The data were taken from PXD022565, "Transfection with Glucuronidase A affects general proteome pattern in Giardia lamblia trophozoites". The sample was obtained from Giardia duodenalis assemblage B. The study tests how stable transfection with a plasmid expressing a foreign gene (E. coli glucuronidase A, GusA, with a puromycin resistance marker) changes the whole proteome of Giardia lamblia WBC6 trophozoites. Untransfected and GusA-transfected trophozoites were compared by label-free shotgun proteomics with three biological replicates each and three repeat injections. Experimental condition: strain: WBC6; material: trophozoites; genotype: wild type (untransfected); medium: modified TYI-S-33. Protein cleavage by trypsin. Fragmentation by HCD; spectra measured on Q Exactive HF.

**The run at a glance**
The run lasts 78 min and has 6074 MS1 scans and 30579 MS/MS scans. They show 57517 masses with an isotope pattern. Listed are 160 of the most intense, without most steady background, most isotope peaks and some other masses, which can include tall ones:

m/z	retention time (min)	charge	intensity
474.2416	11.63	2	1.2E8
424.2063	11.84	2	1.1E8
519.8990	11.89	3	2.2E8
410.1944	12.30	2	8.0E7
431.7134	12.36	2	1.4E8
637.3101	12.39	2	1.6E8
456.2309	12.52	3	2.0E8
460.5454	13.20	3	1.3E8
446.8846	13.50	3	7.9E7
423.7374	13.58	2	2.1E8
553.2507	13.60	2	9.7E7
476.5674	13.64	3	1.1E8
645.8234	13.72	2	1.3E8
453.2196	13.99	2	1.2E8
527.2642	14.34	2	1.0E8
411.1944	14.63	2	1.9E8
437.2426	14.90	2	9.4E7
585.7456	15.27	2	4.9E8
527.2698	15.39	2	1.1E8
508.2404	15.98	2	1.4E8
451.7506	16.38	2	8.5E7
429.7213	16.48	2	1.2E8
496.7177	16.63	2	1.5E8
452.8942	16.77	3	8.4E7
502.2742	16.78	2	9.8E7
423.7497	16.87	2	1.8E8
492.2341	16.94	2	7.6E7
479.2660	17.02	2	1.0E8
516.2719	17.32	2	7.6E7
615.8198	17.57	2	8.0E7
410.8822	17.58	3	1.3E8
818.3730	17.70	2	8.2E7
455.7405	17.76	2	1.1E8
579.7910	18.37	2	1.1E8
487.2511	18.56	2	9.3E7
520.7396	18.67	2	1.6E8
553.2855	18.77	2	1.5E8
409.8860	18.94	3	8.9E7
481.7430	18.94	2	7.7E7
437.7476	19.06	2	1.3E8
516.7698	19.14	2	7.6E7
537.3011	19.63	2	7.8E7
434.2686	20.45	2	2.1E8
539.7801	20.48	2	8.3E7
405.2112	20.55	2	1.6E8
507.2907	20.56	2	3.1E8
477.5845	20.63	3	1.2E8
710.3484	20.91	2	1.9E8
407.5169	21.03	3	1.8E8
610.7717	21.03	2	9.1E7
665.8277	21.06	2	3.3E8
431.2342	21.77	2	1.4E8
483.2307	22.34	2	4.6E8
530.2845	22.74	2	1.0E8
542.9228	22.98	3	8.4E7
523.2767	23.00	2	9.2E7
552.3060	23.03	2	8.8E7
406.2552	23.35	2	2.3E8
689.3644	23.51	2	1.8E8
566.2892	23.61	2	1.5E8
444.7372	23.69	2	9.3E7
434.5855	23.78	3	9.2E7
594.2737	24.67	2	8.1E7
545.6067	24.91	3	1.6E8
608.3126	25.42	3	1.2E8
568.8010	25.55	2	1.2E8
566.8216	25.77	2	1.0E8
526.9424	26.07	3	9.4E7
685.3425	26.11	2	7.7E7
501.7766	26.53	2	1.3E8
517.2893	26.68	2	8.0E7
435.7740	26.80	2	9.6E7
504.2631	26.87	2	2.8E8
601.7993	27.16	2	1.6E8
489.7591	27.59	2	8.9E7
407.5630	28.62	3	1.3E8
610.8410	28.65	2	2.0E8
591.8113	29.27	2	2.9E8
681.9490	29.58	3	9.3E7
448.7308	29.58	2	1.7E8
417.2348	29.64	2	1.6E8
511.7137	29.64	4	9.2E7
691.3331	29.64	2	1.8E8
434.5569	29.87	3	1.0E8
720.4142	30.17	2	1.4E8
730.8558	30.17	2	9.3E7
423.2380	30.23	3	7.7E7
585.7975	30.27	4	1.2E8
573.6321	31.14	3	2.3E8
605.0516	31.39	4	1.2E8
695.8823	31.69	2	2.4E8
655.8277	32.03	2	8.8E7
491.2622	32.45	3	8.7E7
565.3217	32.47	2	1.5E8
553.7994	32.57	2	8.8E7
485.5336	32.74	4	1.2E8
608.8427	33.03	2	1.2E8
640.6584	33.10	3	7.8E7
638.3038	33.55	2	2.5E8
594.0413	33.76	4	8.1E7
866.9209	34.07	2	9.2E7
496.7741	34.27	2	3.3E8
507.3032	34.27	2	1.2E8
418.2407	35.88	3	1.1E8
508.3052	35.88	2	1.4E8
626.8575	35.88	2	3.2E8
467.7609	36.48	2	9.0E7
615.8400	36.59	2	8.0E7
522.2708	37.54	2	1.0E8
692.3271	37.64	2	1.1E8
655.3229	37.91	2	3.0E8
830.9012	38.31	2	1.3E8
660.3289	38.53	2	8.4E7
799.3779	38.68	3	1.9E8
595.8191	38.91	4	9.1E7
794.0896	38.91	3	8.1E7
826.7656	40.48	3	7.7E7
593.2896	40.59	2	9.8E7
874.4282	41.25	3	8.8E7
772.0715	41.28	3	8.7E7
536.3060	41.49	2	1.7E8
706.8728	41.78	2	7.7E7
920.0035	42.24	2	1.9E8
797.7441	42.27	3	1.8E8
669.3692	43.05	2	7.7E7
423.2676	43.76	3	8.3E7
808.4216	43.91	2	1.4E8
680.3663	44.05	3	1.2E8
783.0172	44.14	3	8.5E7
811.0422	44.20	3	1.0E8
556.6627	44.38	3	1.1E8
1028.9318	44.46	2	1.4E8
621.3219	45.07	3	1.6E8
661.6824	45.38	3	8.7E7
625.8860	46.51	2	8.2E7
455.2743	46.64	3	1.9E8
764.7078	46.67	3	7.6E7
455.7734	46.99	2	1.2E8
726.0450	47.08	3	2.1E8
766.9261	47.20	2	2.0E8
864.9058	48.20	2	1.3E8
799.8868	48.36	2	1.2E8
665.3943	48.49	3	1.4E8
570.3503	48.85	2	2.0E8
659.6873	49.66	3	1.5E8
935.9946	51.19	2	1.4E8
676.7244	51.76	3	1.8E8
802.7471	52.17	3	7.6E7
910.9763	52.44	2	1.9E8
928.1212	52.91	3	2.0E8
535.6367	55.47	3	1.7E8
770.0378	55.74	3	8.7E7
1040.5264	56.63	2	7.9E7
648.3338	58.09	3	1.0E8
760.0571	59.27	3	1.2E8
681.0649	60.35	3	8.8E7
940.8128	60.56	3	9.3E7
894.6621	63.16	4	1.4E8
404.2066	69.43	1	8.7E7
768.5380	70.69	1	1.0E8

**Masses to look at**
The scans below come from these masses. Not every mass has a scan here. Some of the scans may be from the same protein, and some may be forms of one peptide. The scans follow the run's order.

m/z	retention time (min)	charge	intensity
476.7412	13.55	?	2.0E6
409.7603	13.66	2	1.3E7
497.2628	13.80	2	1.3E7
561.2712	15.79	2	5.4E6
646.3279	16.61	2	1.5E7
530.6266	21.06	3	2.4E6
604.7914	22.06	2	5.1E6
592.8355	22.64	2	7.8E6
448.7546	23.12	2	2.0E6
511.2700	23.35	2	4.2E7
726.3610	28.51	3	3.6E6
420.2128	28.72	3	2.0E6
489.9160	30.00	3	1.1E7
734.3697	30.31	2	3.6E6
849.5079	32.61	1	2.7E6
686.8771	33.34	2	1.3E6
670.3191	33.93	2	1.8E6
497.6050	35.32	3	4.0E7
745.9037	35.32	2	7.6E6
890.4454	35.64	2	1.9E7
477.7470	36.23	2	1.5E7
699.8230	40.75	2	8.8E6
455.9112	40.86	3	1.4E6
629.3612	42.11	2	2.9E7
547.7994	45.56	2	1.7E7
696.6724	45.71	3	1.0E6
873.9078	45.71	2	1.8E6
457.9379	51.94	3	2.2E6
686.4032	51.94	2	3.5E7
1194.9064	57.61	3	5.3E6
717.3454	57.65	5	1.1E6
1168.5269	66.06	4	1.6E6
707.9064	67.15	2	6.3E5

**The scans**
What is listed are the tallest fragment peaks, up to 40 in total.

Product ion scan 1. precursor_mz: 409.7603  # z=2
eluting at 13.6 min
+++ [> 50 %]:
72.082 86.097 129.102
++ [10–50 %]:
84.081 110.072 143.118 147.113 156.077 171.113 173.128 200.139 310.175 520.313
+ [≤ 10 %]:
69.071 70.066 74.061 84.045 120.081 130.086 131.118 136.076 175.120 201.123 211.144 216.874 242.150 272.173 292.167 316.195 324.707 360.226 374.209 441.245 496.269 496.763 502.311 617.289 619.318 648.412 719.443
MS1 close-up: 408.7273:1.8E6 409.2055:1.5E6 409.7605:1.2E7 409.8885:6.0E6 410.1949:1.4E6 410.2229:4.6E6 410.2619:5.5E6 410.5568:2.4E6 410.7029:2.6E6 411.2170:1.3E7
What it could be: {"VAKPLYK": "99%"}
Protein: ATP-dependent carboxylate-amine ligase/ ATP-grasp domain protein (QR46_2920, A0A132NSM3)
Fragment annotation: 147.113 y_1; 310.175 y_2; 520.313 y_4; 648.412 y_5; 324.707 y_5++; 719.443 y_6; 360.226 y_6++; 171.113 b_2; 129.102 y_1-H2O; 130.086 y_1-NH3; 292.167 y_2-H2O; 316.195 y_5-NH3++; 143.118 a_2; 200.139 int(AK); 211.144 int(PL); 374.209 int(PLY); 70.066 immonium P; 72.082 immonium V; 84.081 immonium K-NH3; 86.097 immonium L/I; 136.076 immonium Y

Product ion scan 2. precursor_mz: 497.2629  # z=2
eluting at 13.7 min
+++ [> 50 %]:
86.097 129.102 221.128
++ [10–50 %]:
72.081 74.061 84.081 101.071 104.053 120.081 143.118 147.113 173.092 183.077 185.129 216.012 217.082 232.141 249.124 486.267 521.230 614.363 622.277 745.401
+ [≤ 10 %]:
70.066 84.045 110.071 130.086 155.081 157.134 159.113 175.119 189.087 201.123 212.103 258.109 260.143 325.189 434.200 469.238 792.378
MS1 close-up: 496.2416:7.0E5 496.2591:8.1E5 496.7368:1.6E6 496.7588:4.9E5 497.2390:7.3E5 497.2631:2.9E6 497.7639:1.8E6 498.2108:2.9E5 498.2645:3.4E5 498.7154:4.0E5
What it could be: {"TFMKPNQK": "99%"}
Protein: ATP-dependent carboxylate-amine ligase/ ATP-grasp domain protein (QR46_2920, A0A132NSM3)
Fragment annotation: 147.113 y_1; 486.267 y_4; 614.363 y_5; 745.401 y_6; 249.124 b_2; 129.102 y_1-H2O; 130.086 y_1-NH3; 469.238 y_4-NH3; 74.061 a_1; 221.128 a_2; 212.103 int(PN); 260.143 int(MK); 70.066 immonium P; 84.045 immonium Q-NH3; 84.081 immonium K-NH3; 101.071 immonium Q; 104.053 immonium M; 120.081 immonium F

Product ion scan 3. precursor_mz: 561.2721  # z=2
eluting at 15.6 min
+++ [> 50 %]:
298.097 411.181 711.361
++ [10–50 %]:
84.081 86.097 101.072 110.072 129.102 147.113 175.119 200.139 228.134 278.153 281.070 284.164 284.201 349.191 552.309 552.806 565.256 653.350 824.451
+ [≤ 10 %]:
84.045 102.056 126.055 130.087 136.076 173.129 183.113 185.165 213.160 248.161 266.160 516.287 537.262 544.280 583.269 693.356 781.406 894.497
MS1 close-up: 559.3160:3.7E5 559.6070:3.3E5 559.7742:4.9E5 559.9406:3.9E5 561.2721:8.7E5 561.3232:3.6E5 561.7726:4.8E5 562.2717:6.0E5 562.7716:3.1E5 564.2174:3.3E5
What it could be: {"C[Carbamidomethyl]HIPGC[Carbamidomethyl]LHK": "99%"}
Protein: ATP-dependent carboxylate-amine ligase/ ATP-grasp domain protein (QR46_2920, A0A132NSM3)
Fragment annotation: 147.113 y_1; 711.361 y_6; 824.451 y_7; 298.097 b_2; 411.181 b_3; 565.256 b_5; 129.102 y_1-H2O; 130.087 y_1-NH3; 266.160 y_2-H2O; 537.262 a_5; 84.081 immonium K-NH3; 86.097 immonium L/I; 110.072 immonium H

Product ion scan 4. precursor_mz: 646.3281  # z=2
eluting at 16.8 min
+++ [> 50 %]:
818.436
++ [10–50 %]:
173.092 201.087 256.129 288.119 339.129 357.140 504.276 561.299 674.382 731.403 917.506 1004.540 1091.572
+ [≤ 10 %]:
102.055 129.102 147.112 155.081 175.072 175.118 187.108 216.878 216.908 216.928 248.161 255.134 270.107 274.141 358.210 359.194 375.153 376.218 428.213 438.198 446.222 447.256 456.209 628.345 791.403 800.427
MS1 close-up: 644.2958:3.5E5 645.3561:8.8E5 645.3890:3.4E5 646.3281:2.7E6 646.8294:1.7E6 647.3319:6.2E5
What it could be: {"AESSVSGIGGAQTK": "99%"}
Fragment annotation: 147.112 y_1; 248.161 y_2; 376.218 y_3; 447.256 y_4; 504.276 y_5; 561.299 y_6; 674.382 y_7; 731.403 y_8; 818.436 y_9; 917.506 y_10; 1004.540 y_11; 1091.572 y_12; 201.087 b_2; 288.119 b_3; 375.153 b_4; 129.102 y_1-H2O; 358.210 y_3-H2O; 359.194 y_3-NH3; 800.427 y_9-H2O; 270.107 b_3-H2O; 357.140 b_4-H2O; 456.209 b_5-H2O; 173.092 a_2; 175.072 int(SS); 187.108 int(SV); 256.129 int(SSV-H2O); 274.141 int(SSV); 102.055 immonium E

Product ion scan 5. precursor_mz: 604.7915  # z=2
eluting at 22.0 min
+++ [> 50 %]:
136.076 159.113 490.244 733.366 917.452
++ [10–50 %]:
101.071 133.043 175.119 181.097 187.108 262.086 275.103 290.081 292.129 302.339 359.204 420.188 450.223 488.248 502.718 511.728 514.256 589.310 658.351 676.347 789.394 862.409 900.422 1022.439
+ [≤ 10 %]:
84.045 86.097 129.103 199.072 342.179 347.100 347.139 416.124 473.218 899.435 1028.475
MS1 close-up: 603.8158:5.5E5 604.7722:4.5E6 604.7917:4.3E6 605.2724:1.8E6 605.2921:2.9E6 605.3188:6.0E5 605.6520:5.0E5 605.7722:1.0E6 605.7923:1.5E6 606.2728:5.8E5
What it could be: {"YQQMGIEPSR": "99%"}
Fragment annotation: 175.119 y_1; 359.204 y_3; 488.248 y_4; 658.351 y_6; 789.394 y_7; 917.452 y_8; 292.129 b_2; 420.188 b_3; 342.179 y_3-NH3; 899.435 y_8-H2O; 900.422 y_8-NH3; 450.223 y_8-H2O++; 1028.475 y_9-NH3; 514.256 y_9-H2O++; 275.103 b_2-NH3; 84.045 immonium E-H2O; 86.097 immonium L/I; 101.071 immonium Q; 136.076 immonium Y
Further peaks fit a co-eluting peptide: SVC[Carbamidomethyl]EGSVPSMR [z=2] - 187.108 b_2; 347.139 b_3; 490.244 y_4; 589.310 y_5; 676.347 y_6; 733.366 y_7; 862.409 y_8; 1022.439 y_9

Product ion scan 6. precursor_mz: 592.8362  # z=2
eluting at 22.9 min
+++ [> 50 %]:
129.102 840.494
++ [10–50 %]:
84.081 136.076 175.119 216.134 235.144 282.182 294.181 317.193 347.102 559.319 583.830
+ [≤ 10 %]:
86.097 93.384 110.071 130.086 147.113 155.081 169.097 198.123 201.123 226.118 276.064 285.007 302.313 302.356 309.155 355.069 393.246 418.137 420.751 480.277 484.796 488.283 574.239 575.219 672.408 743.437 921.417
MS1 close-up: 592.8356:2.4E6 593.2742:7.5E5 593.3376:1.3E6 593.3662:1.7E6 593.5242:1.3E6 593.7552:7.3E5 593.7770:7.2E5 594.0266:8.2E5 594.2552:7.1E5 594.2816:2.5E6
What it could be: {"ESKPALAAIER": "99%"}
Protein: ATP-dependent carboxylate-amine ligase/ ATP-grasp domain protein (QR46_2920, A0A132NSM3)
Fragment annotation: 175.119 y_1; 488.283 y_4; 559.319 y_5; 672.408 y_6; 743.437 y_7; 840.494 y_8; 420.751 y_8++; 484.796 y_9++; 583.830 precursor-H2O++; 282.182 int(PAL); 84.081 immonium K-NH3; 86.097 immonium L/I

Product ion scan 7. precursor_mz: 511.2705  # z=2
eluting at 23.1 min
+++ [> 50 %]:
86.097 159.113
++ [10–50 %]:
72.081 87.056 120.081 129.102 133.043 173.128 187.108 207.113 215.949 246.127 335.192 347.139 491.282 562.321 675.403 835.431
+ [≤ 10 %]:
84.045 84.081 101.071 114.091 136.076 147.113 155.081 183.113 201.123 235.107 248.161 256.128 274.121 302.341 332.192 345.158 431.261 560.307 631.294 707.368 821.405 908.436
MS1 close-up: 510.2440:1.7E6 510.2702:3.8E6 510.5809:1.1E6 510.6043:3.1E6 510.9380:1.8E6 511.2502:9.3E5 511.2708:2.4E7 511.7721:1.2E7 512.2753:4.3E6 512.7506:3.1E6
What it could be: {"SVC[Carbamidomethyl]LAGVSTK": "99%"}
Protein: ATP-dependent carboxylate-amine ligase/ ATP-grasp domain protein (QR46_2920, A0A132NSM3)
Fragment annotation: 147.113 y_1; 248.161 y_2; 335.192 y_3; 491.282 y_5; 562.321 y_6; 675.403 y_7; 835.431 y_8; 187.108 b_2; 347.139 b_3; 129.102 y_1-H2O; 159.113 a_2; 246.127 int(C[Carbamidomethyl]L-CO); 274.121 int(C[Carbamidomethyl]L); 345.158 int(C[Carbamidomethyl]LA); 72.081 immonium V; 84.081 immonium K-NH3; 86.097 immonium L/I; 133.043 immonium C(cam)
Further peaks fit a co-eluting peptide: LSNFEVNAK [z=2] - 201.123 b_2; 332.192 y_3; 431.261 y_4; 560.307 y_5; 707.368 y_6

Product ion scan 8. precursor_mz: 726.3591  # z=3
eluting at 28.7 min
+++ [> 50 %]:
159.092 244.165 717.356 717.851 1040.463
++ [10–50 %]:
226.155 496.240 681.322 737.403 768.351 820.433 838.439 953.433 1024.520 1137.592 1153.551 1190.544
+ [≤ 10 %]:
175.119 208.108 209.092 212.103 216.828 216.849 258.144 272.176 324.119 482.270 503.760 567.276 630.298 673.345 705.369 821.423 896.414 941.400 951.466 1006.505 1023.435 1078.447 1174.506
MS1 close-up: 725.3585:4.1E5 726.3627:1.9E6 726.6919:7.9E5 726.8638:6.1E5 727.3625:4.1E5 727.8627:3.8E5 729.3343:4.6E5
What it could be: {"KAAPNPSATWISGQSNAGYEK": "99%"}
Fragment annotation: 496.240 y_4; 567.276 y_5; 681.322 y_6; 768.351 y_7; 896.414 y_8; 953.433 y_9; 1040.463 y_10; 1153.551 y_11; 482.270 b_5; 737.403 b_8; 838.439 b_9; 1024.520 b_10; 1137.592 b_11; 705.369 b_14++; 951.466 b_19++; 258.144 y_2-H2O; 1023.435 y_10-NH3; 820.433 b_9-H2O; 821.423 b_9-NH3; 1006.505 b_10-H2O; 503.760 b_10-H2O++; 212.103 int(PN); 159.092 immonium W

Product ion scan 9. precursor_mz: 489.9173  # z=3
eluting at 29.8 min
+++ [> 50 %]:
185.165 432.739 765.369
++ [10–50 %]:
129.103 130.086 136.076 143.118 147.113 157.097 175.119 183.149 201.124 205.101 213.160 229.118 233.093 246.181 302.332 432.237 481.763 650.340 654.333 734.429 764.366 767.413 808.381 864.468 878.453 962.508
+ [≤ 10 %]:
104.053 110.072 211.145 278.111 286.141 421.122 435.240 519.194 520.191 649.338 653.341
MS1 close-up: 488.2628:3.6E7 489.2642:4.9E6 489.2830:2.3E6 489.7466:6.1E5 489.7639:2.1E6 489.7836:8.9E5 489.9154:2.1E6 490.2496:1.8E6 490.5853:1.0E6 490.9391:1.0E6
What it could be: {"VEYNPMTVVC[Carbamidomethyl]KK": "90%"}
Protein: ATP-dependent carboxylate-amine ligase/ ATP-grasp domain protein (QR46_2920, A0A132NSM3)
Fragment annotation: 147.113 y_1; 435.240 y_3; 734.429 y_6; 962.508 y_8; 481.763 y_8++; 229.118 b_2; 129.103 y_1-H2O; 130.086 y_1-NH3; 201.124 a_2; 104.053 immonium M; 136.076 immonium Y

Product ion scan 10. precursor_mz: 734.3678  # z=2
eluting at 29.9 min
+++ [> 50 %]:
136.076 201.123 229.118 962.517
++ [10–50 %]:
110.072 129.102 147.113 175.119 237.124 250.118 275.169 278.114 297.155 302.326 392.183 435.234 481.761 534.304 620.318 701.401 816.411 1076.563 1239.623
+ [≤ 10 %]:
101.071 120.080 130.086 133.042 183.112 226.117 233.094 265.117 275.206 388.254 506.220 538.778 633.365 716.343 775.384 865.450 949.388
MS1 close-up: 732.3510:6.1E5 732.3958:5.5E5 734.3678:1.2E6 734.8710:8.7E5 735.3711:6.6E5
Same neutral mass as scan 9, in a different charge state and at about the same time. Shared peaks include scan 9's b_2, y_1, y_3, y_8 and y_8++.
What it could be: {"VEYNPMTVVC[Carbamidomethyl]KK": "99%"}
Protein: ATP-dependent carboxylate-amine ligase/ ATP-grasp domain protein (QR46_2920, A0A132NSM3)
Fragment annotation: 147.113 y_1; 275.206 y_2; 435.234 y_3; 534.304 y_4; 633.365 y_5; 865.450 y_7; 962.517 y_8; 481.761 y_8++; 1076.563 y_9; 538.778 y_9++; 1239.623 y_10; 620.318 y_10++; 229.118 b_2; 392.183 b_3; 506.220 b_4; 129.102 y_1-H2O; 130.086 y_1-NH3; 201.123 a_2; 233.094 int(MT); 250.118 int(YN-CO); 278.114 int(YN); 133.042 immonium C(cam); 136.076 immonium Y

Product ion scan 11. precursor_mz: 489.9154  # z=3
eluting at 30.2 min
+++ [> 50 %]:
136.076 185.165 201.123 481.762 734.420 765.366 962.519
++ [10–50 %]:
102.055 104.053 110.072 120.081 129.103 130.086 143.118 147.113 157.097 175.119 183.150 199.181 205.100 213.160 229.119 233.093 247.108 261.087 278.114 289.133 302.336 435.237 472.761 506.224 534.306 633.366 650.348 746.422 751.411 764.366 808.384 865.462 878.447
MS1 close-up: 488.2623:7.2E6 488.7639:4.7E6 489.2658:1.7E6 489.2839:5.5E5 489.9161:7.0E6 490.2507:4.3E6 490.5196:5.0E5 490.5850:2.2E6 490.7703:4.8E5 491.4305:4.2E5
Same neutral mass as scan 10, in a different charge state and at about the same time. Shared peaks include scan 10's b_4, y_1, y_3, y_4, y_5, y_7, y_8 and y_8++.
What it could be: {"VEYNPMTVVC[Carbamidomethyl]KK": "99%"}
Protein: ATP-dependent carboxylate-amine ligase/ ATP-grasp domain protein (QR46_2920, A0A132NSM3)
Fragment annotation: 147.113 y_1; 435.237 y_3; 534.306 y_4; 633.366 y_5; 734.420 y_6; 865.462 y_7; 962.519 y_8; 481.762 y_8++; 229.119 b_2; 506.224 b_4; 129.103 y_1-H2O; 130.086 y_1-NH3; 472.761 y_8-H2O++; 201.123 a_2; 205.100 int(MT-CO); 233.093 int(MT); 278.114 int(YN); 289.133 int(C[Carbamidomethyl]K); 102.055 immonium E; 104.053 immonium M; 136.076 immonium Y

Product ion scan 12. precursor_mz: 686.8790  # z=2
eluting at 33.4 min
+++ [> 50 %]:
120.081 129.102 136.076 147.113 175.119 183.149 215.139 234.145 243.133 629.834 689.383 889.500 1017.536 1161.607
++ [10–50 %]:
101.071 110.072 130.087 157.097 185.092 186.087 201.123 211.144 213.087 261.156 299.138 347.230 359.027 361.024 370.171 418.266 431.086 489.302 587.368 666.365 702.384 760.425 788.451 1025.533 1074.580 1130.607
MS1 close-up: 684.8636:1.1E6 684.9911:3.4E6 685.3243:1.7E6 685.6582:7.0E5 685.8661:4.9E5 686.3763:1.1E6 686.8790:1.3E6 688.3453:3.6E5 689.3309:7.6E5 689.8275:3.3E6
What it could be: {"LPSGQTVAEAALSK as its M+1 isotope": "90%"}
Fragment annotation: 147.113 y_1; 234.145 y_2; 347.230 y_3; 418.266 y_4; 489.302 y_5; 689.383 y_7; 788.451 y_8; 889.500 y_9; 1074.580 y_11; 1161.607 y_12; 629.834 y_13++; 211.144 b_2; 1025.533 b_11; 129.102 y_1-H2O; 130.087 y_1-NH3; 183.149 a_2; 157.097 int(PS-CO); 185.092 int(PS); 186.087 int(GQ); 201.123 int(TV); 370.171 int(PSGQ); 101.071 immonium Q

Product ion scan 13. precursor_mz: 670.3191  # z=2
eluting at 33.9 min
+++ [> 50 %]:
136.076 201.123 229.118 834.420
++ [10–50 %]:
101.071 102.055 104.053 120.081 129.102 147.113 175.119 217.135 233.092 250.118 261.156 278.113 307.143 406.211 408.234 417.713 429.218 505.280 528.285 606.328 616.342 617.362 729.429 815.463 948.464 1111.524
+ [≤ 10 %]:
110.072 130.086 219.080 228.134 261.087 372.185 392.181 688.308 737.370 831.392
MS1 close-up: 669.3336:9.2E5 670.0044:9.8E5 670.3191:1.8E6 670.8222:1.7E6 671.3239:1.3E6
Relative to scan 10, this peptide measures about 128.10 Da lighter. The peaks in common include scan 10's b_2, b_3 and y_1. Moved by the same mass, divided by the ion's charge: scan 10's y_3 to 307.143 (y_2 here), y_4 to 406.211 (y_3 here), y_5 to 505.280 (y_4 here), y_8 to 834.420 (y_7 here), y_8++ to 417.713 (y_7++ here).
What it could be: {"VEYNPMTVVC[Carbamidomethyl]K": "90%"}
Protein: ATP-dependent carboxylate-amine ligase/ ATP-grasp domain protein (QR46_2920, A0A132NSM3)
Fragment annotation: 147.113 y_1; 307.143 y_2; 406.211 y_3; 505.280 y_4; 606.328 y_5; 737.370 y_6; 834.420 y_7; 417.713 y_7++; 948.464 y_8; 1111.524 y_9; 229.118 b_2; 392.181 b_3; 129.102 y_1-H2O; 130.086 y_1-NH3; 201.123 a_2; 250.118 int(YN-CO); 278.113 int(YN); 429.218 int(PMTV); 528.285 int(PMTVV); 102.055 immonium E; 104.053 immonium M; 136.076 immonium Y

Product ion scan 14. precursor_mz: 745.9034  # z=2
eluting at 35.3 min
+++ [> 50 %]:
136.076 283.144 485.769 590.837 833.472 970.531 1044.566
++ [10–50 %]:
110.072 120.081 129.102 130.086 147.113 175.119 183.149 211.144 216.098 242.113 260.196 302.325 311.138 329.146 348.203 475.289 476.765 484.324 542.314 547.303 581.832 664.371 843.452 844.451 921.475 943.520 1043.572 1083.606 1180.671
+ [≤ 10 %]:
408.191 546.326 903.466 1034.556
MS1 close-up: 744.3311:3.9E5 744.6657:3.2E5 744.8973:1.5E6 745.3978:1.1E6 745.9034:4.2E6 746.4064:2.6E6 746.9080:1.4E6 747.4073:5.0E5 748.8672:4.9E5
What it could be: {"YFPLHSSLASQIK": "99%"}
Protein: ATP-dependent carboxylate-amine ligase/ ATP-grasp domain protein (QR46_2920, A0A132NSM3)
Fragment annotation: 147.113 y_1; 260.196 y_2; 475.289 y_4; 546.326 y_5; 833.472 y_8; 970.531 y_9; 485.769 y_9++; 1083.606 y_10; 542.314 y_10++; 1180.671 y_11; 590.837 y_11++; 664.371 y_12++; 311.138 b_2; 408.191 b_3; 129.102 y_1-H2O; 130.086 y_1-NH3; 476.765 y_9-H2O++; 581.832 y_11-H2O++; 283.144 a_2; 183.149 int(PL-CO); 211.144 int(PL); 216.098 int(SQ); 348.203 int(PLH); 110.072 immonium H; 120.081 immonium F; 136.076 immonium Y

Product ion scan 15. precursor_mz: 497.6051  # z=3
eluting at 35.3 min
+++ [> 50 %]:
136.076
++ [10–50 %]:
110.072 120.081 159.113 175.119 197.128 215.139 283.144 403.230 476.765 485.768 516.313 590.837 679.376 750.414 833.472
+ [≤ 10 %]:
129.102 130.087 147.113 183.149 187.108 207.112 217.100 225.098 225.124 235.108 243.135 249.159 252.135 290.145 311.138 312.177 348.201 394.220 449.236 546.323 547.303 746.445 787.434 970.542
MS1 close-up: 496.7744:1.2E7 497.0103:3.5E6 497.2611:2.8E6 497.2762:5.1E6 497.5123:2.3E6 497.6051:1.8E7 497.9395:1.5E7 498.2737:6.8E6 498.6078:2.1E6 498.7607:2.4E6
Same neutral mass as scan 14, at another charge and at about the same time. The peaks in common include that scan's b_2, y_1, y_5, y_8, y_9, y_9++ and y_11++.
What it could be: {"YFPLHSSLASQIK": "99%"}
Protein: ATP-dependent carboxylate-amine ligase/ ATP-grasp domain protein (QR46_2920, A0A132NSM3)
Fragment annotation: 147.113 y_1; 546.323 y_5; 746.445 y_7; 833.472 y_8; 970.542 y_9; 485.768 y_9++; 590.837 y_11++; 311.138 b_2; 129.102 y_1-H2O; 130.087 y_1-NH3; 476.765 y_9-H2O++; 283.144 a_2; 225.098 int(HS); 348.201 int(PLH); 110.072 immonium H; 120.081 immonium F; 136.076 immonium Y
Further peaks fit a co-eluting peptide: ELAYLIDR [z=2] - 175.119 y_1; 243.135 b_2; 290.145 y_2; 403.230 y_3; 516.313 y_4; 679.376 y_5; 750.414 y_6

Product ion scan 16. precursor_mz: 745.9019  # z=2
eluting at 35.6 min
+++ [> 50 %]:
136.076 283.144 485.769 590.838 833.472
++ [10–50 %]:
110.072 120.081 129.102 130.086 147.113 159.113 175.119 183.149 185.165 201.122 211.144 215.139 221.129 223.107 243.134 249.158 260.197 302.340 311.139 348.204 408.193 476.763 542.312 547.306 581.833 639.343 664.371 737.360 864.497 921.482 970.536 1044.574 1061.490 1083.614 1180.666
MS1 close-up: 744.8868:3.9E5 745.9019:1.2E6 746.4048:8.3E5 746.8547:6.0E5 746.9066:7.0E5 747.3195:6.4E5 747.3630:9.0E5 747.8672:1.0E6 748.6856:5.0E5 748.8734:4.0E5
Same precursor as scan 14 and at about the same time. The peaks in common include scan 14's y_8, y_9, y_9++, y_10, y_10++, y_11, y_11++ and y_12++.
What it could be: {"YFPLHSSLASQIK": "99%"}
Protein: ATP-dependent carboxylate-amine ligase/ ATP-grasp domain protein (QR46_2920, A0A132NSM3)
Fragment annotation: 147.113 y_1; 260.197 y_2; 833.472 y_8; 970.536 y_9; 485.769 y_9++; 1083.614 y_10; 542.312 y_10++; 1180.666 y_11; 590.838 y_11++; 664.371 y_12++; 311.139 b_2; 408.193 b_3; 129.102 y_1-H2O; 130.086 y_1-NH3; 476.763 y_9-H2O++; 581.833 y_11-H2O++; 283.144 a_2; 183.149 int(PL-CO); 201.122 int(SL); 211.144 int(PL); 348.204 int(PLH); 110.072 immonium H; 120.081 immonium F; 136.076 immonium Y

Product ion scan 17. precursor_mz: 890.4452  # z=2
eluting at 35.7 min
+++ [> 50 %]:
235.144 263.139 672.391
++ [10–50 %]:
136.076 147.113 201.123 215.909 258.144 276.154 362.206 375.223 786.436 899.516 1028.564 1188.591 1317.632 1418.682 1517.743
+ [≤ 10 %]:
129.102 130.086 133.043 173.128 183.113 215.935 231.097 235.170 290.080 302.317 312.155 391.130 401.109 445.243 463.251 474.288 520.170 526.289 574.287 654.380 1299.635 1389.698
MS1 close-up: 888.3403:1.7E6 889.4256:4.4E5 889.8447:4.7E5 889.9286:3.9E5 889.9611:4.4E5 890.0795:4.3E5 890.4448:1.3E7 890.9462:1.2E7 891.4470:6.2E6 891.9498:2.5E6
What it could be: {"YVVTEC[Carbamidomethyl]EINPTVVEK": "99%"}
Protein: ATP-dependent carboxylate-amine ligase/ ATP-grasp domain protein (QR46_2920, A0A132NSM3)
Fragment annotation: 147.113 y_1; 276.154 y_2; 375.223 y_3; 474.288 y_4; 672.391 y_6; 786.436 y_7; 899.516 y_8; 1028.564 y_9; 1188.591 y_10; 1317.632 y_11; 1418.682 y_12; 1517.743 y_13; 263.139 b_2; 362.206 b_3; 463.251 b_4; 129.102 y_1-H2O; 130.086 y_1-NH3; 258.144 y_2-H2O; 654.380 y_6-H2O; 1299.635 y_11-H2O; 445.243 b_4-H2O; 574.287 b_5-H2O; 235.144 a_2; 173.128 int(VT-CO); 183.113 int(VT-H2O); 201.123 int(VT); 231.097 int(TE); 290.080 int(EC[Carbamidomethyl]); 391.130 int(TEC[Carbamidomethyl]); 520.170 int(TEC[Carbamidomethyl]E); 526.289 int(PTVVE); 133.043 immonium C(cam); 136.076 immonium Y

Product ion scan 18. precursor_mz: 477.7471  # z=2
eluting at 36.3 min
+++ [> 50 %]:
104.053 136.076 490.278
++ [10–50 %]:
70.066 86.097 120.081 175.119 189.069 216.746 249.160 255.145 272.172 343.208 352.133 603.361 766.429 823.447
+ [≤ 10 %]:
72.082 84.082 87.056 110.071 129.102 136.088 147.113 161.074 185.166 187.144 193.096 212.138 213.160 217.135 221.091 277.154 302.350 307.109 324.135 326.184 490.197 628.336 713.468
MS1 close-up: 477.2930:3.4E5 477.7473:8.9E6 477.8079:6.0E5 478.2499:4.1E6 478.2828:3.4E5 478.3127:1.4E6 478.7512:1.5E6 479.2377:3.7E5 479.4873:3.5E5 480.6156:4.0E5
What it could be: {"MGYLFAPR": "99%"}
Protein: ATP-dependent carboxylate-amine ligase/ ATP-grasp domain protein (QR46_2920, A0A132NSM3)
Fragment annotation: 175.119 y_1; 272.172 y_2; 343.208 y_3; 490.278 y_4; 603.361 y_5; 766.429 y_6; 823.447 y_7; 189.069 b_2; 352.133 b_3; 255.145 y_2-NH3; 326.184 y_3-NH3; 161.074 a_2; 324.135 a_3; 193.096 int(GY-CO); 221.091 int(GY); 249.160 int(YL-CO); 277.154 int(YL); 70.066 immonium P; 86.097 immonium L/I; 104.053 immonium M; 120.081 immonium F; 136.076 immonium Y

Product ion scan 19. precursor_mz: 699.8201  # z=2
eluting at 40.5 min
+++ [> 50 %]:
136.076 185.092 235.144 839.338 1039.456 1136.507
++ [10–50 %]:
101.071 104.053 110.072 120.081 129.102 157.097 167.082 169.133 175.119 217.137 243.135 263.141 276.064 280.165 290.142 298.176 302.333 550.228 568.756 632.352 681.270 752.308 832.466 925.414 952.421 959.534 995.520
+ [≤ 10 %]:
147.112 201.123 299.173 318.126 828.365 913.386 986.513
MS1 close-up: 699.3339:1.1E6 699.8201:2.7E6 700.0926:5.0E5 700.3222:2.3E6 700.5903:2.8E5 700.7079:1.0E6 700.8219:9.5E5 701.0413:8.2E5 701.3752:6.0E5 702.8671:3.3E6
What it could be: {"VYPSISAMMEDR": "99%"}
Protein: ATP-dependent carboxylate-amine ligase/ ATP-grasp domain protein (QR46_2920, A0A132NSM3)
Fragment annotation: 175.119 y_1; 290.142 y_2; 550.228 y_4; 681.270 y_5; 752.308 y_6; 839.338 y_7; 952.421 y_8; 1039.456 y_9; 1136.507 y_10; 568.756 y_10++; 263.141 b_2; 235.144 a_2; 157.097 int(PS-CO); 167.082 int(PS-H2O); 185.092 int(PS); 201.123 int(SI); 280.165 int(PSI-H2O); 298.176 int(PSI); 104.053 immonium M; 136.076 immonium Y

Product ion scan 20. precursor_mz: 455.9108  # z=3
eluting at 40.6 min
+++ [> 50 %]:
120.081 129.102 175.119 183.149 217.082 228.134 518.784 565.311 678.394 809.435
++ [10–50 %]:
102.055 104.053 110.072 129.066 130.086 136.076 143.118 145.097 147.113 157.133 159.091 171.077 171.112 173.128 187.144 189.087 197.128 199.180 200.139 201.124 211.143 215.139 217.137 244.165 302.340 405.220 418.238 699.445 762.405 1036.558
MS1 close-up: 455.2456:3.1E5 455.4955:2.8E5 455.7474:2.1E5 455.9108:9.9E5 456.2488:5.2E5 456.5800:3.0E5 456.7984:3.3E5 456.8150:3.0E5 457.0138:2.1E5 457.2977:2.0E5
What it could be: {"TDIGGIMLFKDR": "99%"}
Protein: ATP-dependent carboxylate-amine ligase/ ATP-grasp domain protein (QR46_2920, A0A132NSM3)
Fragment annotation: 175.119 y_1; 418.238 y_3; 565.311 y_4; 678.394 y_5; 809.435 y_6; 405.220 y_6++; 1036.558 y_9; 518.784 y_9++; 217.082 b_2; 189.087 a_2; 143.118 int(IG-CO); 171.112 int(IG); 228.134 int(IGG); 104.053 immonium M; 120.081 immonium F

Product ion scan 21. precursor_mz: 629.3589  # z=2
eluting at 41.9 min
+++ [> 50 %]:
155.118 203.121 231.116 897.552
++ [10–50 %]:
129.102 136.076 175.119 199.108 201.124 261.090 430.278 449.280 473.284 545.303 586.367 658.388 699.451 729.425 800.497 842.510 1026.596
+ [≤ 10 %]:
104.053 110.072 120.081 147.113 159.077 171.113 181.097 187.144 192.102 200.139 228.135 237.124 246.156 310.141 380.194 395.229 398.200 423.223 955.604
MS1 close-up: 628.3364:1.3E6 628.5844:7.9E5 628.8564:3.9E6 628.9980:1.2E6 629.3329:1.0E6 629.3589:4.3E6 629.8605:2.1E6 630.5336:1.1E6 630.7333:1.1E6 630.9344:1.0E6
What it could be: {"GTGSLLALDGVVR": "99%"}
Protein: ATP-dependent carboxylate-amine ligase/ ATP-grasp domain protein (QR46_2920, A0A132NSM3)
Fragment annotation: 175.119 y_1; 430.278 y_4; 545.303 y_5; 658.388 y_6; 729.425 y_7; 842.510 y_8; 159.077 b_2; 398.200 b_5-H2O

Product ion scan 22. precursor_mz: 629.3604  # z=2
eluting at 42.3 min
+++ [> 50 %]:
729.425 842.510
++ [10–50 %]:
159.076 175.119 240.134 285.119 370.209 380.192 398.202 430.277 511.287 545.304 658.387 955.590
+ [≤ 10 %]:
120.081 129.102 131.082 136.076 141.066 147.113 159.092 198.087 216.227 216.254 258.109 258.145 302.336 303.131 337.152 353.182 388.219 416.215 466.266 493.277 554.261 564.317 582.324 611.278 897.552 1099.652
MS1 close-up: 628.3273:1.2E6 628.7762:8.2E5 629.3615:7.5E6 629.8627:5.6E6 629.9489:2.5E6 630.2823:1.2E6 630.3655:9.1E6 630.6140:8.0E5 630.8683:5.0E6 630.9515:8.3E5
The same precursor as scan 21 and at about the same time. Recurring here: that scan's b_2, y_1, y_4, y_5, y_6, y_7 and y_8.
What it could be: {"GTGSLLALDGVVR": "99%"}
Protein: ATP-dependent carboxylate-amine ligase/ ATP-grasp domain protein (QR46_2920, A0A132NSM3)
Fragment annotation: 175.119 y_1; 430.277 y_4; 545.304 y_5; 658.387 y_6; 729.425 y_7; 842.510 y_8; 955.590 y_9; 1099.652 y_11; 159.076 b_2; 303.131 b_4; 416.215 b_5; 141.066 b_2-H2O; 198.087 b_3-H2O; 285.119 b_4-H2O; 398.202 b_5-H2O; 511.287 b_6-H2O; 582.324 b_7-H2O; 131.082 a_2; 388.219 a_5; 240.134 int(GSL-H2O); 258.145 int(GSL)

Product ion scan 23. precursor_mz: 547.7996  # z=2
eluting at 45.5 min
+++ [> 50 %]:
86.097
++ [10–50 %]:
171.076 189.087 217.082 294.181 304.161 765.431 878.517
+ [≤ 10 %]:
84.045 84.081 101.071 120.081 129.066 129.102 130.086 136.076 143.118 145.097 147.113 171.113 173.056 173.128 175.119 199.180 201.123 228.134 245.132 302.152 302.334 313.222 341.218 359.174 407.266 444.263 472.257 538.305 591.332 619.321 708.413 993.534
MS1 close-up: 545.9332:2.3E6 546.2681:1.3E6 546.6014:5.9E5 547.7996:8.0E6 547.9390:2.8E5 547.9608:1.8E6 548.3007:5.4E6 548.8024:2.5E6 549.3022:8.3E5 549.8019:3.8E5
Relative to scan 20, the neutral mass is about 271.13 Da lighter. Shared peaks include scan 20's b_2. Shifted by that mass: that scan's y_3 to 147.113 (y_1 here), y_4 to 294.181 (y_2 here), y_5 to 407.266 (y_3 here), y_6 to 538.305 (y_4 here), y_9 to 765.431 (y_7 here).
What it could be: {"TDIGGIMLFK": "99%"}
Protein: ATP-dependent carboxylate-amine ligase/ ATP-grasp domain protein (QR46_2920, A0A132NSM3)
Fragment annotation: 147.113 y_1; 294.181 y_2; 407.266 y_3; 538.305 y_4; 708.413 y_6; 765.431 y_7; 878.517 y_8; 993.534 y_9; 217.082 b_2; 129.102 y_1-H2O; 130.086 y_1-NH3; 189.087 a_2; 143.118 int(IG-CO); 171.113 int(IG); 228.134 int(IGG); 245.132 int(IM); 302.152 int(GIM); 341.218 int(IGGI); 359.174 int(GGIM); 84.081 immonium K-NH3; 86.097 immonium L/I; 120.081 immonium F

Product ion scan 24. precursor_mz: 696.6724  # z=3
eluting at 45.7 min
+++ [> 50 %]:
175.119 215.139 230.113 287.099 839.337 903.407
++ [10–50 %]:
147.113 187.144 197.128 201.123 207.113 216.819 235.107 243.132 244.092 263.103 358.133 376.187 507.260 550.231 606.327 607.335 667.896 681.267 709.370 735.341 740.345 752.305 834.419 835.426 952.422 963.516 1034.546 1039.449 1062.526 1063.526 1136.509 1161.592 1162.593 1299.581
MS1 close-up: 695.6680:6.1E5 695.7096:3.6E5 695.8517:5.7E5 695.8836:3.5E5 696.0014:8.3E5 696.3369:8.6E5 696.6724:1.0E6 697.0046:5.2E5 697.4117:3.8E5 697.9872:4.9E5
What it could be: {"EIFGNKVYPSISAMMEDR as its M+1 isotope": "98%"}
Protein: ATP-dependent carboxylate-amine ligase/ ATP-grasp domain protein (QR46_2920, A0A132NSM3)
Fragment annotation: 175.119 y_1; 550.231 y_4; 681.267 y_5; 752.305 y_6; 839.337 y_7; 952.422 y_8; 1039.449 y_9; 1136.509 y_10; 1299.581 y_11; 243.132 b_2; 215.139 a_2

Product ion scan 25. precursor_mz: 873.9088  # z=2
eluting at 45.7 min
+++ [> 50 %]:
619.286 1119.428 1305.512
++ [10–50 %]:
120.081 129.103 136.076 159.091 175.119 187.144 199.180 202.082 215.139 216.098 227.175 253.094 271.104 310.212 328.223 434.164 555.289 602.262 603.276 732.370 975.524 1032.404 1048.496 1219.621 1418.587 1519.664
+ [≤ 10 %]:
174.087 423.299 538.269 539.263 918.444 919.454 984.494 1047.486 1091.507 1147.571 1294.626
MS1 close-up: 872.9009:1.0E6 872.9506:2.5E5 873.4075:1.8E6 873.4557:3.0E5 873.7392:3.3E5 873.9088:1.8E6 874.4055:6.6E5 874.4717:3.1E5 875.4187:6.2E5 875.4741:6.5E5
What it could be: no reliable match

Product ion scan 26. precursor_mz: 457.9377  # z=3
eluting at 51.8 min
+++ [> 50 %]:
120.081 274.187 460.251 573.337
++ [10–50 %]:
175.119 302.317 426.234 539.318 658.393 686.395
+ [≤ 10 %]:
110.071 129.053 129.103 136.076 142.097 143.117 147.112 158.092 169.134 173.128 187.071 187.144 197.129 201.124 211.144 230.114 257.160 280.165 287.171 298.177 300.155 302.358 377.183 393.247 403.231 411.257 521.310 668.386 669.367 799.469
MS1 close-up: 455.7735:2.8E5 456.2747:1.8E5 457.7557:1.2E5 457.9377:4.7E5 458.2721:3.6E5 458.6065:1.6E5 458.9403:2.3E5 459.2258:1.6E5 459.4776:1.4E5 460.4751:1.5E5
What it could be: {"LPVTQFLLGEVR": "99%"}
Protein: ATP-dependent carboxylate-amine ligase/ ATP-grasp domain protein (QR46_2920, A0A132NSM3)
Fragment annotation: 175.119 y_1; 274.187 y_2; 403.231 y_3; 460.251 y_4; 573.337 y_5; 287.171 y_5++; 211.144 b_2; 411.257 b_4; 539.318 b_5; 799.469 b_7; 158.092 y_1-NH3; 257.160 y_2-NH3; 393.247 b_4-H2O; 521.310 b_5-H2O; 669.367 b_6-NH3; 169.134 int(PV-CO); 173.128 int(VT-CO); 187.071 int(GE); 197.129 int(PV); 201.124 int(VT); 230.114 int(TQ); 280.165 int(PVT-H2O); 298.177 int(PVT); 300.155 int(LGE); 377.183 int(TQF); 426.234 int(PVTQ); 120.081 immonium F

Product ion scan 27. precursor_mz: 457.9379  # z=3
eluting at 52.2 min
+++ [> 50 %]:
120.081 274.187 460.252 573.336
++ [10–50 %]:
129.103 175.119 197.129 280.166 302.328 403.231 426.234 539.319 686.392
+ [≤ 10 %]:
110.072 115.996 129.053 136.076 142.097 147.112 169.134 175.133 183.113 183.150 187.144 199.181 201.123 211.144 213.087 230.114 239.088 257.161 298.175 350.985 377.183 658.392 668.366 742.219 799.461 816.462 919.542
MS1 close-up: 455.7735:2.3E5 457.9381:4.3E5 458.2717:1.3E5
The same precursor as scan 26 and at about the same time. Shared peaks include that scan's b_2, b_5, y_1, y_2, y_3, y_4 and y_5.
What it could be: {"LPVTQFLLGEVR": "99%"}
Protein: ATP-dependent carboxylate-amine ligase/ ATP-grasp domain protein (QR46_2920, A0A132NSM3)
Fragment annotation: 175.119 y_1; 274.187 y_2; 403.231 y_3; 460.252 y_4; 573.336 y_5; 211.144 b_2; 539.319 b_5; 686.392 b_6; 257.161 y_2-NH3; 816.462 y_7-NH3; 183.150 a_2; 658.392 a_6; 169.134 int(PV-CO); 183.113 int(VT-H2O); 197.129 int(PV); 201.123 int(VT); 230.114 int(TQ); 280.166 int(PVT-H2O); 298.175 int(PVT); 377.183 int(TQF); 426.234 int(PVTQ); 120.081 immonium F

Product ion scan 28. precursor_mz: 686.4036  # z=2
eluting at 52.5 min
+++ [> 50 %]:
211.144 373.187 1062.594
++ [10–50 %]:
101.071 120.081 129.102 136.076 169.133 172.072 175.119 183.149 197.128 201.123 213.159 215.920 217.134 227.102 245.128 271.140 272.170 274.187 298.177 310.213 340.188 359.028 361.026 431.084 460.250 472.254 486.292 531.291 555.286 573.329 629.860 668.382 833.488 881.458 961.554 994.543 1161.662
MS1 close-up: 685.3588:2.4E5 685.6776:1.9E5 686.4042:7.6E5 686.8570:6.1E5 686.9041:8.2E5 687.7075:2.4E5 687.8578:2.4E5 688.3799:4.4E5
Same neutral mass as scan 27, in a different charge state and at about the same time. Shared peaks include scan 27's b_2, y_1, y_2, y_4 and y_5.
What it could be: {"LPVTQFLLGEVR": "99%"}
Protein: ATP-dependent carboxylate-amine ligase/ ATP-grasp domain protein (QR46_2920, A0A132NSM3)
Fragment annotation: 175.119 y_1; 274.187 y_2; 460.250 y_4; 573.329 y_5; 833.488 y_7; 961.554 y_8; 1062.594 y_9; 1161.662 y_10; 629.860 y_11++; 211.144 b_2; 310.213 b_3; 668.382 b_6-H2O; 183.149 a_2; 169.133 int(PV-CO); 197.128 int(PV); 201.123 int(VT); 298.177 int(PVT); 101.071 immonium Q; 120.081 immonium F

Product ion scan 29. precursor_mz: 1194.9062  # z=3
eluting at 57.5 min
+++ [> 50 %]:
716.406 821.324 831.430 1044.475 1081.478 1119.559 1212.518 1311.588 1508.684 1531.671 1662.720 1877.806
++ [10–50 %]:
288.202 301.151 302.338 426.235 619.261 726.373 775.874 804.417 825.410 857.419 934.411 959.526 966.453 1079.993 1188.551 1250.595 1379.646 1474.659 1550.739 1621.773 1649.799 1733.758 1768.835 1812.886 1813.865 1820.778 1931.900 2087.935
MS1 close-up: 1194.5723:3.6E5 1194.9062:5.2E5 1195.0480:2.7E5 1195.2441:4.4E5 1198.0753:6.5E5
What it could be: {"WGGSFIRP[Oxidation]EATGYGGVYFLEEMC[Carbamidomethyl]KDNNTVIR": "65%", "W[Oxidation]GGSFIRPEATGYGGVYFLEEMC[Carbamidomethyl]KDNNTVIR": "25%"}
Fragment annotation, taking the likeliest candidate: 288.202 y_2; 716.406 y_6; 831.430 y_7; 959.526 y_8; 1119.559 y_9; 1250.595 y_10; 1379.646 y_11; 1508.684 y_12; 1621.773 y_13; 1768.835 y_14; 1931.900 y_15; 966.453 y_15++; 804.417 b_7

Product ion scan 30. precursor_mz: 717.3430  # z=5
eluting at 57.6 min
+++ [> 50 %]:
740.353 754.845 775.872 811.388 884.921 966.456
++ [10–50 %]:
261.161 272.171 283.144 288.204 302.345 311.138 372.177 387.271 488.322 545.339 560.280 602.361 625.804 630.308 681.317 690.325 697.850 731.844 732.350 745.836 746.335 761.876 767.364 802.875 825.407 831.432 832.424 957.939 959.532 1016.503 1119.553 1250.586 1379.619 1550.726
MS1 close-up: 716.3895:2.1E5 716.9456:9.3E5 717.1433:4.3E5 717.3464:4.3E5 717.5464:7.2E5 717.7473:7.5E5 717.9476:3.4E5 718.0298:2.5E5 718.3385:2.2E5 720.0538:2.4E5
What it could be: {"W[Oxidation]GGSFIRPEATGYGGVYFLEEMC[Carbamidomethyl]KDNNTVIR": "80%", "WGGSFIRP[Oxidation]EATGYGGVYFLEEMC[Carbamidomethyl]KDNNTVIR": "10%"}
Fragment annotation, taking the likeliest candidate: 288.204 y_2; 387.271 y_3; 488.322 y_4; 602.361 y_5; 831.432 y_7; 959.532 y_8; 1119.553 y_9; 560.280 y_9++; 1250.586 y_10; 625.804 y_10++; 1379.619 y_11; 690.325 y_11++; 754.845 y_12++; 811.388 y_13++; 884.921 y_14++; 966.456 y_15++; 681.317 y_11-H2O++; 745.836 y_12-H2O++; 746.335 y_12-NH3++; 802.875 y_13-NH3++; 957.939 y_15-NH3++; 261.161 int(FI); 283.144 int(YF-CO); 311.138 int(YF); 372.177 int(LEE)

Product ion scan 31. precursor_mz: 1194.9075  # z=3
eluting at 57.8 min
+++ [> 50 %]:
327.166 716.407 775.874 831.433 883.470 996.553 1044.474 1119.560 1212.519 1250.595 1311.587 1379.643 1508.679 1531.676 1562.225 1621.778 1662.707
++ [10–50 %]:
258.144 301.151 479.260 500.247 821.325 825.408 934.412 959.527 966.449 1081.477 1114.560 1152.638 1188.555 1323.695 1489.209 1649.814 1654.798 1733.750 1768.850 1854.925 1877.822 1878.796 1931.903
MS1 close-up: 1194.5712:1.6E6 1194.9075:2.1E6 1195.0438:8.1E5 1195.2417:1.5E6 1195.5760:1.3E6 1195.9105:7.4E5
What it could be: {"W[Oxidation]GGSFIRPEATGYGGVYFLEEMC[Carbamidomethyl]KDNNTVIR": "80%", "WGGSFIRP[Oxidation]EATGYGGVYFLEEMC[Carbamidomethyl]KDNNTVIR": "10%"}
Fragment annotation, taking the likeliest candidate: 716.407 y_6; 831.433 y_7; 959.527 y_8; 1119.560 y_9; 1250.595 y_10; 1379.643 y_11; 1508.679 y_12; 1621.778 y_13; 1768.850 y_14; 1931.903 y_15; 966.449 y_15++

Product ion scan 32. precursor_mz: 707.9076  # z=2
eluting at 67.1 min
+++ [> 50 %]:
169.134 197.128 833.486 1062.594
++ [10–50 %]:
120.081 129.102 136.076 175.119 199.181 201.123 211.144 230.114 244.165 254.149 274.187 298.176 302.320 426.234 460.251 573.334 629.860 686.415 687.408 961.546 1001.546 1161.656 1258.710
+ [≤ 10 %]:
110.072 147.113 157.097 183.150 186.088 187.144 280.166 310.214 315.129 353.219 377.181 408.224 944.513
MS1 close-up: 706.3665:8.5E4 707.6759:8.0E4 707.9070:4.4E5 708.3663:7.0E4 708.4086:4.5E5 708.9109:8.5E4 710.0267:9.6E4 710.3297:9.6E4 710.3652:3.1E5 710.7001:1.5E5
Relative to scan 28, this peptide measures about 43.01 Da heavier. The peaks in common include scan 28's y_2, y_4, y_5, y_7, y_8, y_9, y_10 and y_11++. Moved by the same mass: that scan's b_2 to 254.149, b_3 to 353.219.
What it could be: {"[Carbamyl]-LPVTQFLLGEVR": "85%", "something else": "15%"}
Protein: ATP-dependent carboxylate-amine ligase/ ATP-grasp domain protein (QR46_2920, A0A132NSM3)
Fragment annotation: 175.119 y_1; 274.187 y_2; 460.251 y_4; 573.334 y_5; 686.415 y_6; 833.486 y_7; 961.546 y_8; 1062.594 y_9; 1161.656 y_10; 1258.710 y_11; 629.860 y_11++; 157.097 b_1; 254.149 b_2; 353.219 b_3; 944.513 y_8-NH3; 129.102 a_1; 169.134 int(PV-CO); 197.128 int(PV); 201.123 int(VT); 230.114 int(TQ); 280.166 int(PVT-H2O); 298.176 int(PVT); 377.181 int(TQF); 426.234 int(PVTQ); 120.081 immonium F

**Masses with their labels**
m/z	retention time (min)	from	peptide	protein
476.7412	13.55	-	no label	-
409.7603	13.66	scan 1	VAKPLYK	ATP-dependent carboxylate-amine ligase/ ATP-grasp domain protein (A0A132NSM3)
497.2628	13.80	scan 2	TFMKPNQK	ATP-dependent carboxylate-amine ligase/ ATP-grasp domain protein (A0A132NSM3)
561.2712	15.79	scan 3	C[Carbamidomethyl]HIPGC[Carbamidomethyl]LHK	ATP-dependent carboxylate-amine ligase/ ATP-grasp domain protein (A0A132NSM3)
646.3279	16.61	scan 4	AESSVSGIGGAQTK	-
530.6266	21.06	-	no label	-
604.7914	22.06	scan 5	YQQMGIEPSR	-
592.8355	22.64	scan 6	ESKPALAAIER	ATP-dependent carboxylate-amine ligase/ ATP-grasp domain protein (A0A132NSM3)
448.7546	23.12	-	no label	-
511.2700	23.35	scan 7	SVC[Carbamidomethyl]LAGVSTK	ATP-dependent carboxylate-amine ligase/ ATP-grasp domain protein (A0A132NSM3)
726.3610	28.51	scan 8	KAAPNPSATWISGQSNAGYEK	-
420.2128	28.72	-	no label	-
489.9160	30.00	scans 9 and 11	VEYNPMTVVC[Carbamidomethyl]KK	ATP-dependent carboxylate-amine ligase/ ATP-grasp domain protein (A0A132NSM3)
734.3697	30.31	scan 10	VEYNPMTVVC[Carbamidomethyl]KK	ATP-dependent carboxylate-amine ligase/ ATP-grasp domain protein (A0A132NSM3)
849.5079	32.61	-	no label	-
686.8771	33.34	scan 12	LPSGQTVAEAALSK as its M+1 isotope	-
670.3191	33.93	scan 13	VEYNPMTVVC[Carbamidomethyl]K	ATP-dependent carboxylate-amine ligase/ ATP-grasp domain protein (A0A132NSM3)
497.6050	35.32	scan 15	YFPLHSSLASQIK	ATP-dependent carboxylate-amine ligase/ ATP-grasp domain protein (A0A132NSM3)
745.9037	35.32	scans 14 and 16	YFPLHSSLASQIK	ATP-dependent carboxylate-amine ligase/ ATP-grasp domain protein (A0A132NSM3)
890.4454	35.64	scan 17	YVVTEC[Carbamidomethyl]EINPTVVEK	ATP-dependent carboxylate-amine ligase/ ATP-grasp domain protein (A0A132NSM3)
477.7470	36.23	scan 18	MGYLFAPR	ATP-dependent carboxylate-amine ligase/ ATP-grasp domain protein (A0A132NSM3)
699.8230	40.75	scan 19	VYPSISAMMEDR	ATP-dependent carboxylate-amine ligase/ ATP-grasp domain protein (A0A132NSM3)
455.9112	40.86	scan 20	TDIGGIMLFKDR	ATP-dependent carboxylate-amine ligase/ ATP-grasp domain protein (A0A132NSM3)
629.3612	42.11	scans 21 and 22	GTGSLLALDGVVR	ATP-dependent carboxylate-amine ligase/ ATP-grasp domain protein (A0A132NSM3)
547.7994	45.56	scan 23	TDIGGIMLFK	ATP-dependent carboxylate-amine ligase/ ATP-grasp domain protein (A0A132NSM3)
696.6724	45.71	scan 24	EIFGNKVYPSISAMMEDR as its M+1 isotope	ATP-dependent carboxylate-amine ligase/ ATP-grasp domain protein (A0A132NSM3)
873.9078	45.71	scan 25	no label	-
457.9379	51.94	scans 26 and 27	LPVTQFLLGEVR	ATP-dependent carboxylate-amine ligase/ ATP-grasp domain protein (A0A132NSM3)
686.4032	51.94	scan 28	LPVTQFLLGEVR	ATP-dependent carboxylate-amine ligase/ ATP-grasp domain protein (A0A132NSM3)
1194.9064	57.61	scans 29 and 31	W[Oxidation]GGSFIRPEATGYGGVYFLEEMC[Carbamidomethyl]KDNNTVIR (site uncertain)	-
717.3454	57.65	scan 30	W[Oxidation]GGSFIRPEATGYGGVYFLEEMC[Carbamidomethyl]KDNNTVIR (site uncertain)	-
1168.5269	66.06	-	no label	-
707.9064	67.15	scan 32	[Carbamyl]-LPVTQFLLGEVR	ATP-dependent carboxylate-amine ligase/ ATP-grasp domain protein (A0A132NSM3)

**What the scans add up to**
- Scans 1, 2, 3, 6, 7, 9, 10, 11, 13, 14, 15, 16, 17, 18, 19, 20, 21, 22, 23, 24, 26, 27, 28 and 32: 16 peptides of ATP-dependent carboxylate-amine ligase/ ATP-grasp domain protein (QR46_2920, A0A132NSM3). These scans cover residues 84-104, 109-129, 218-240, 275-302, 321-357 and 378-395 of its 930 residues.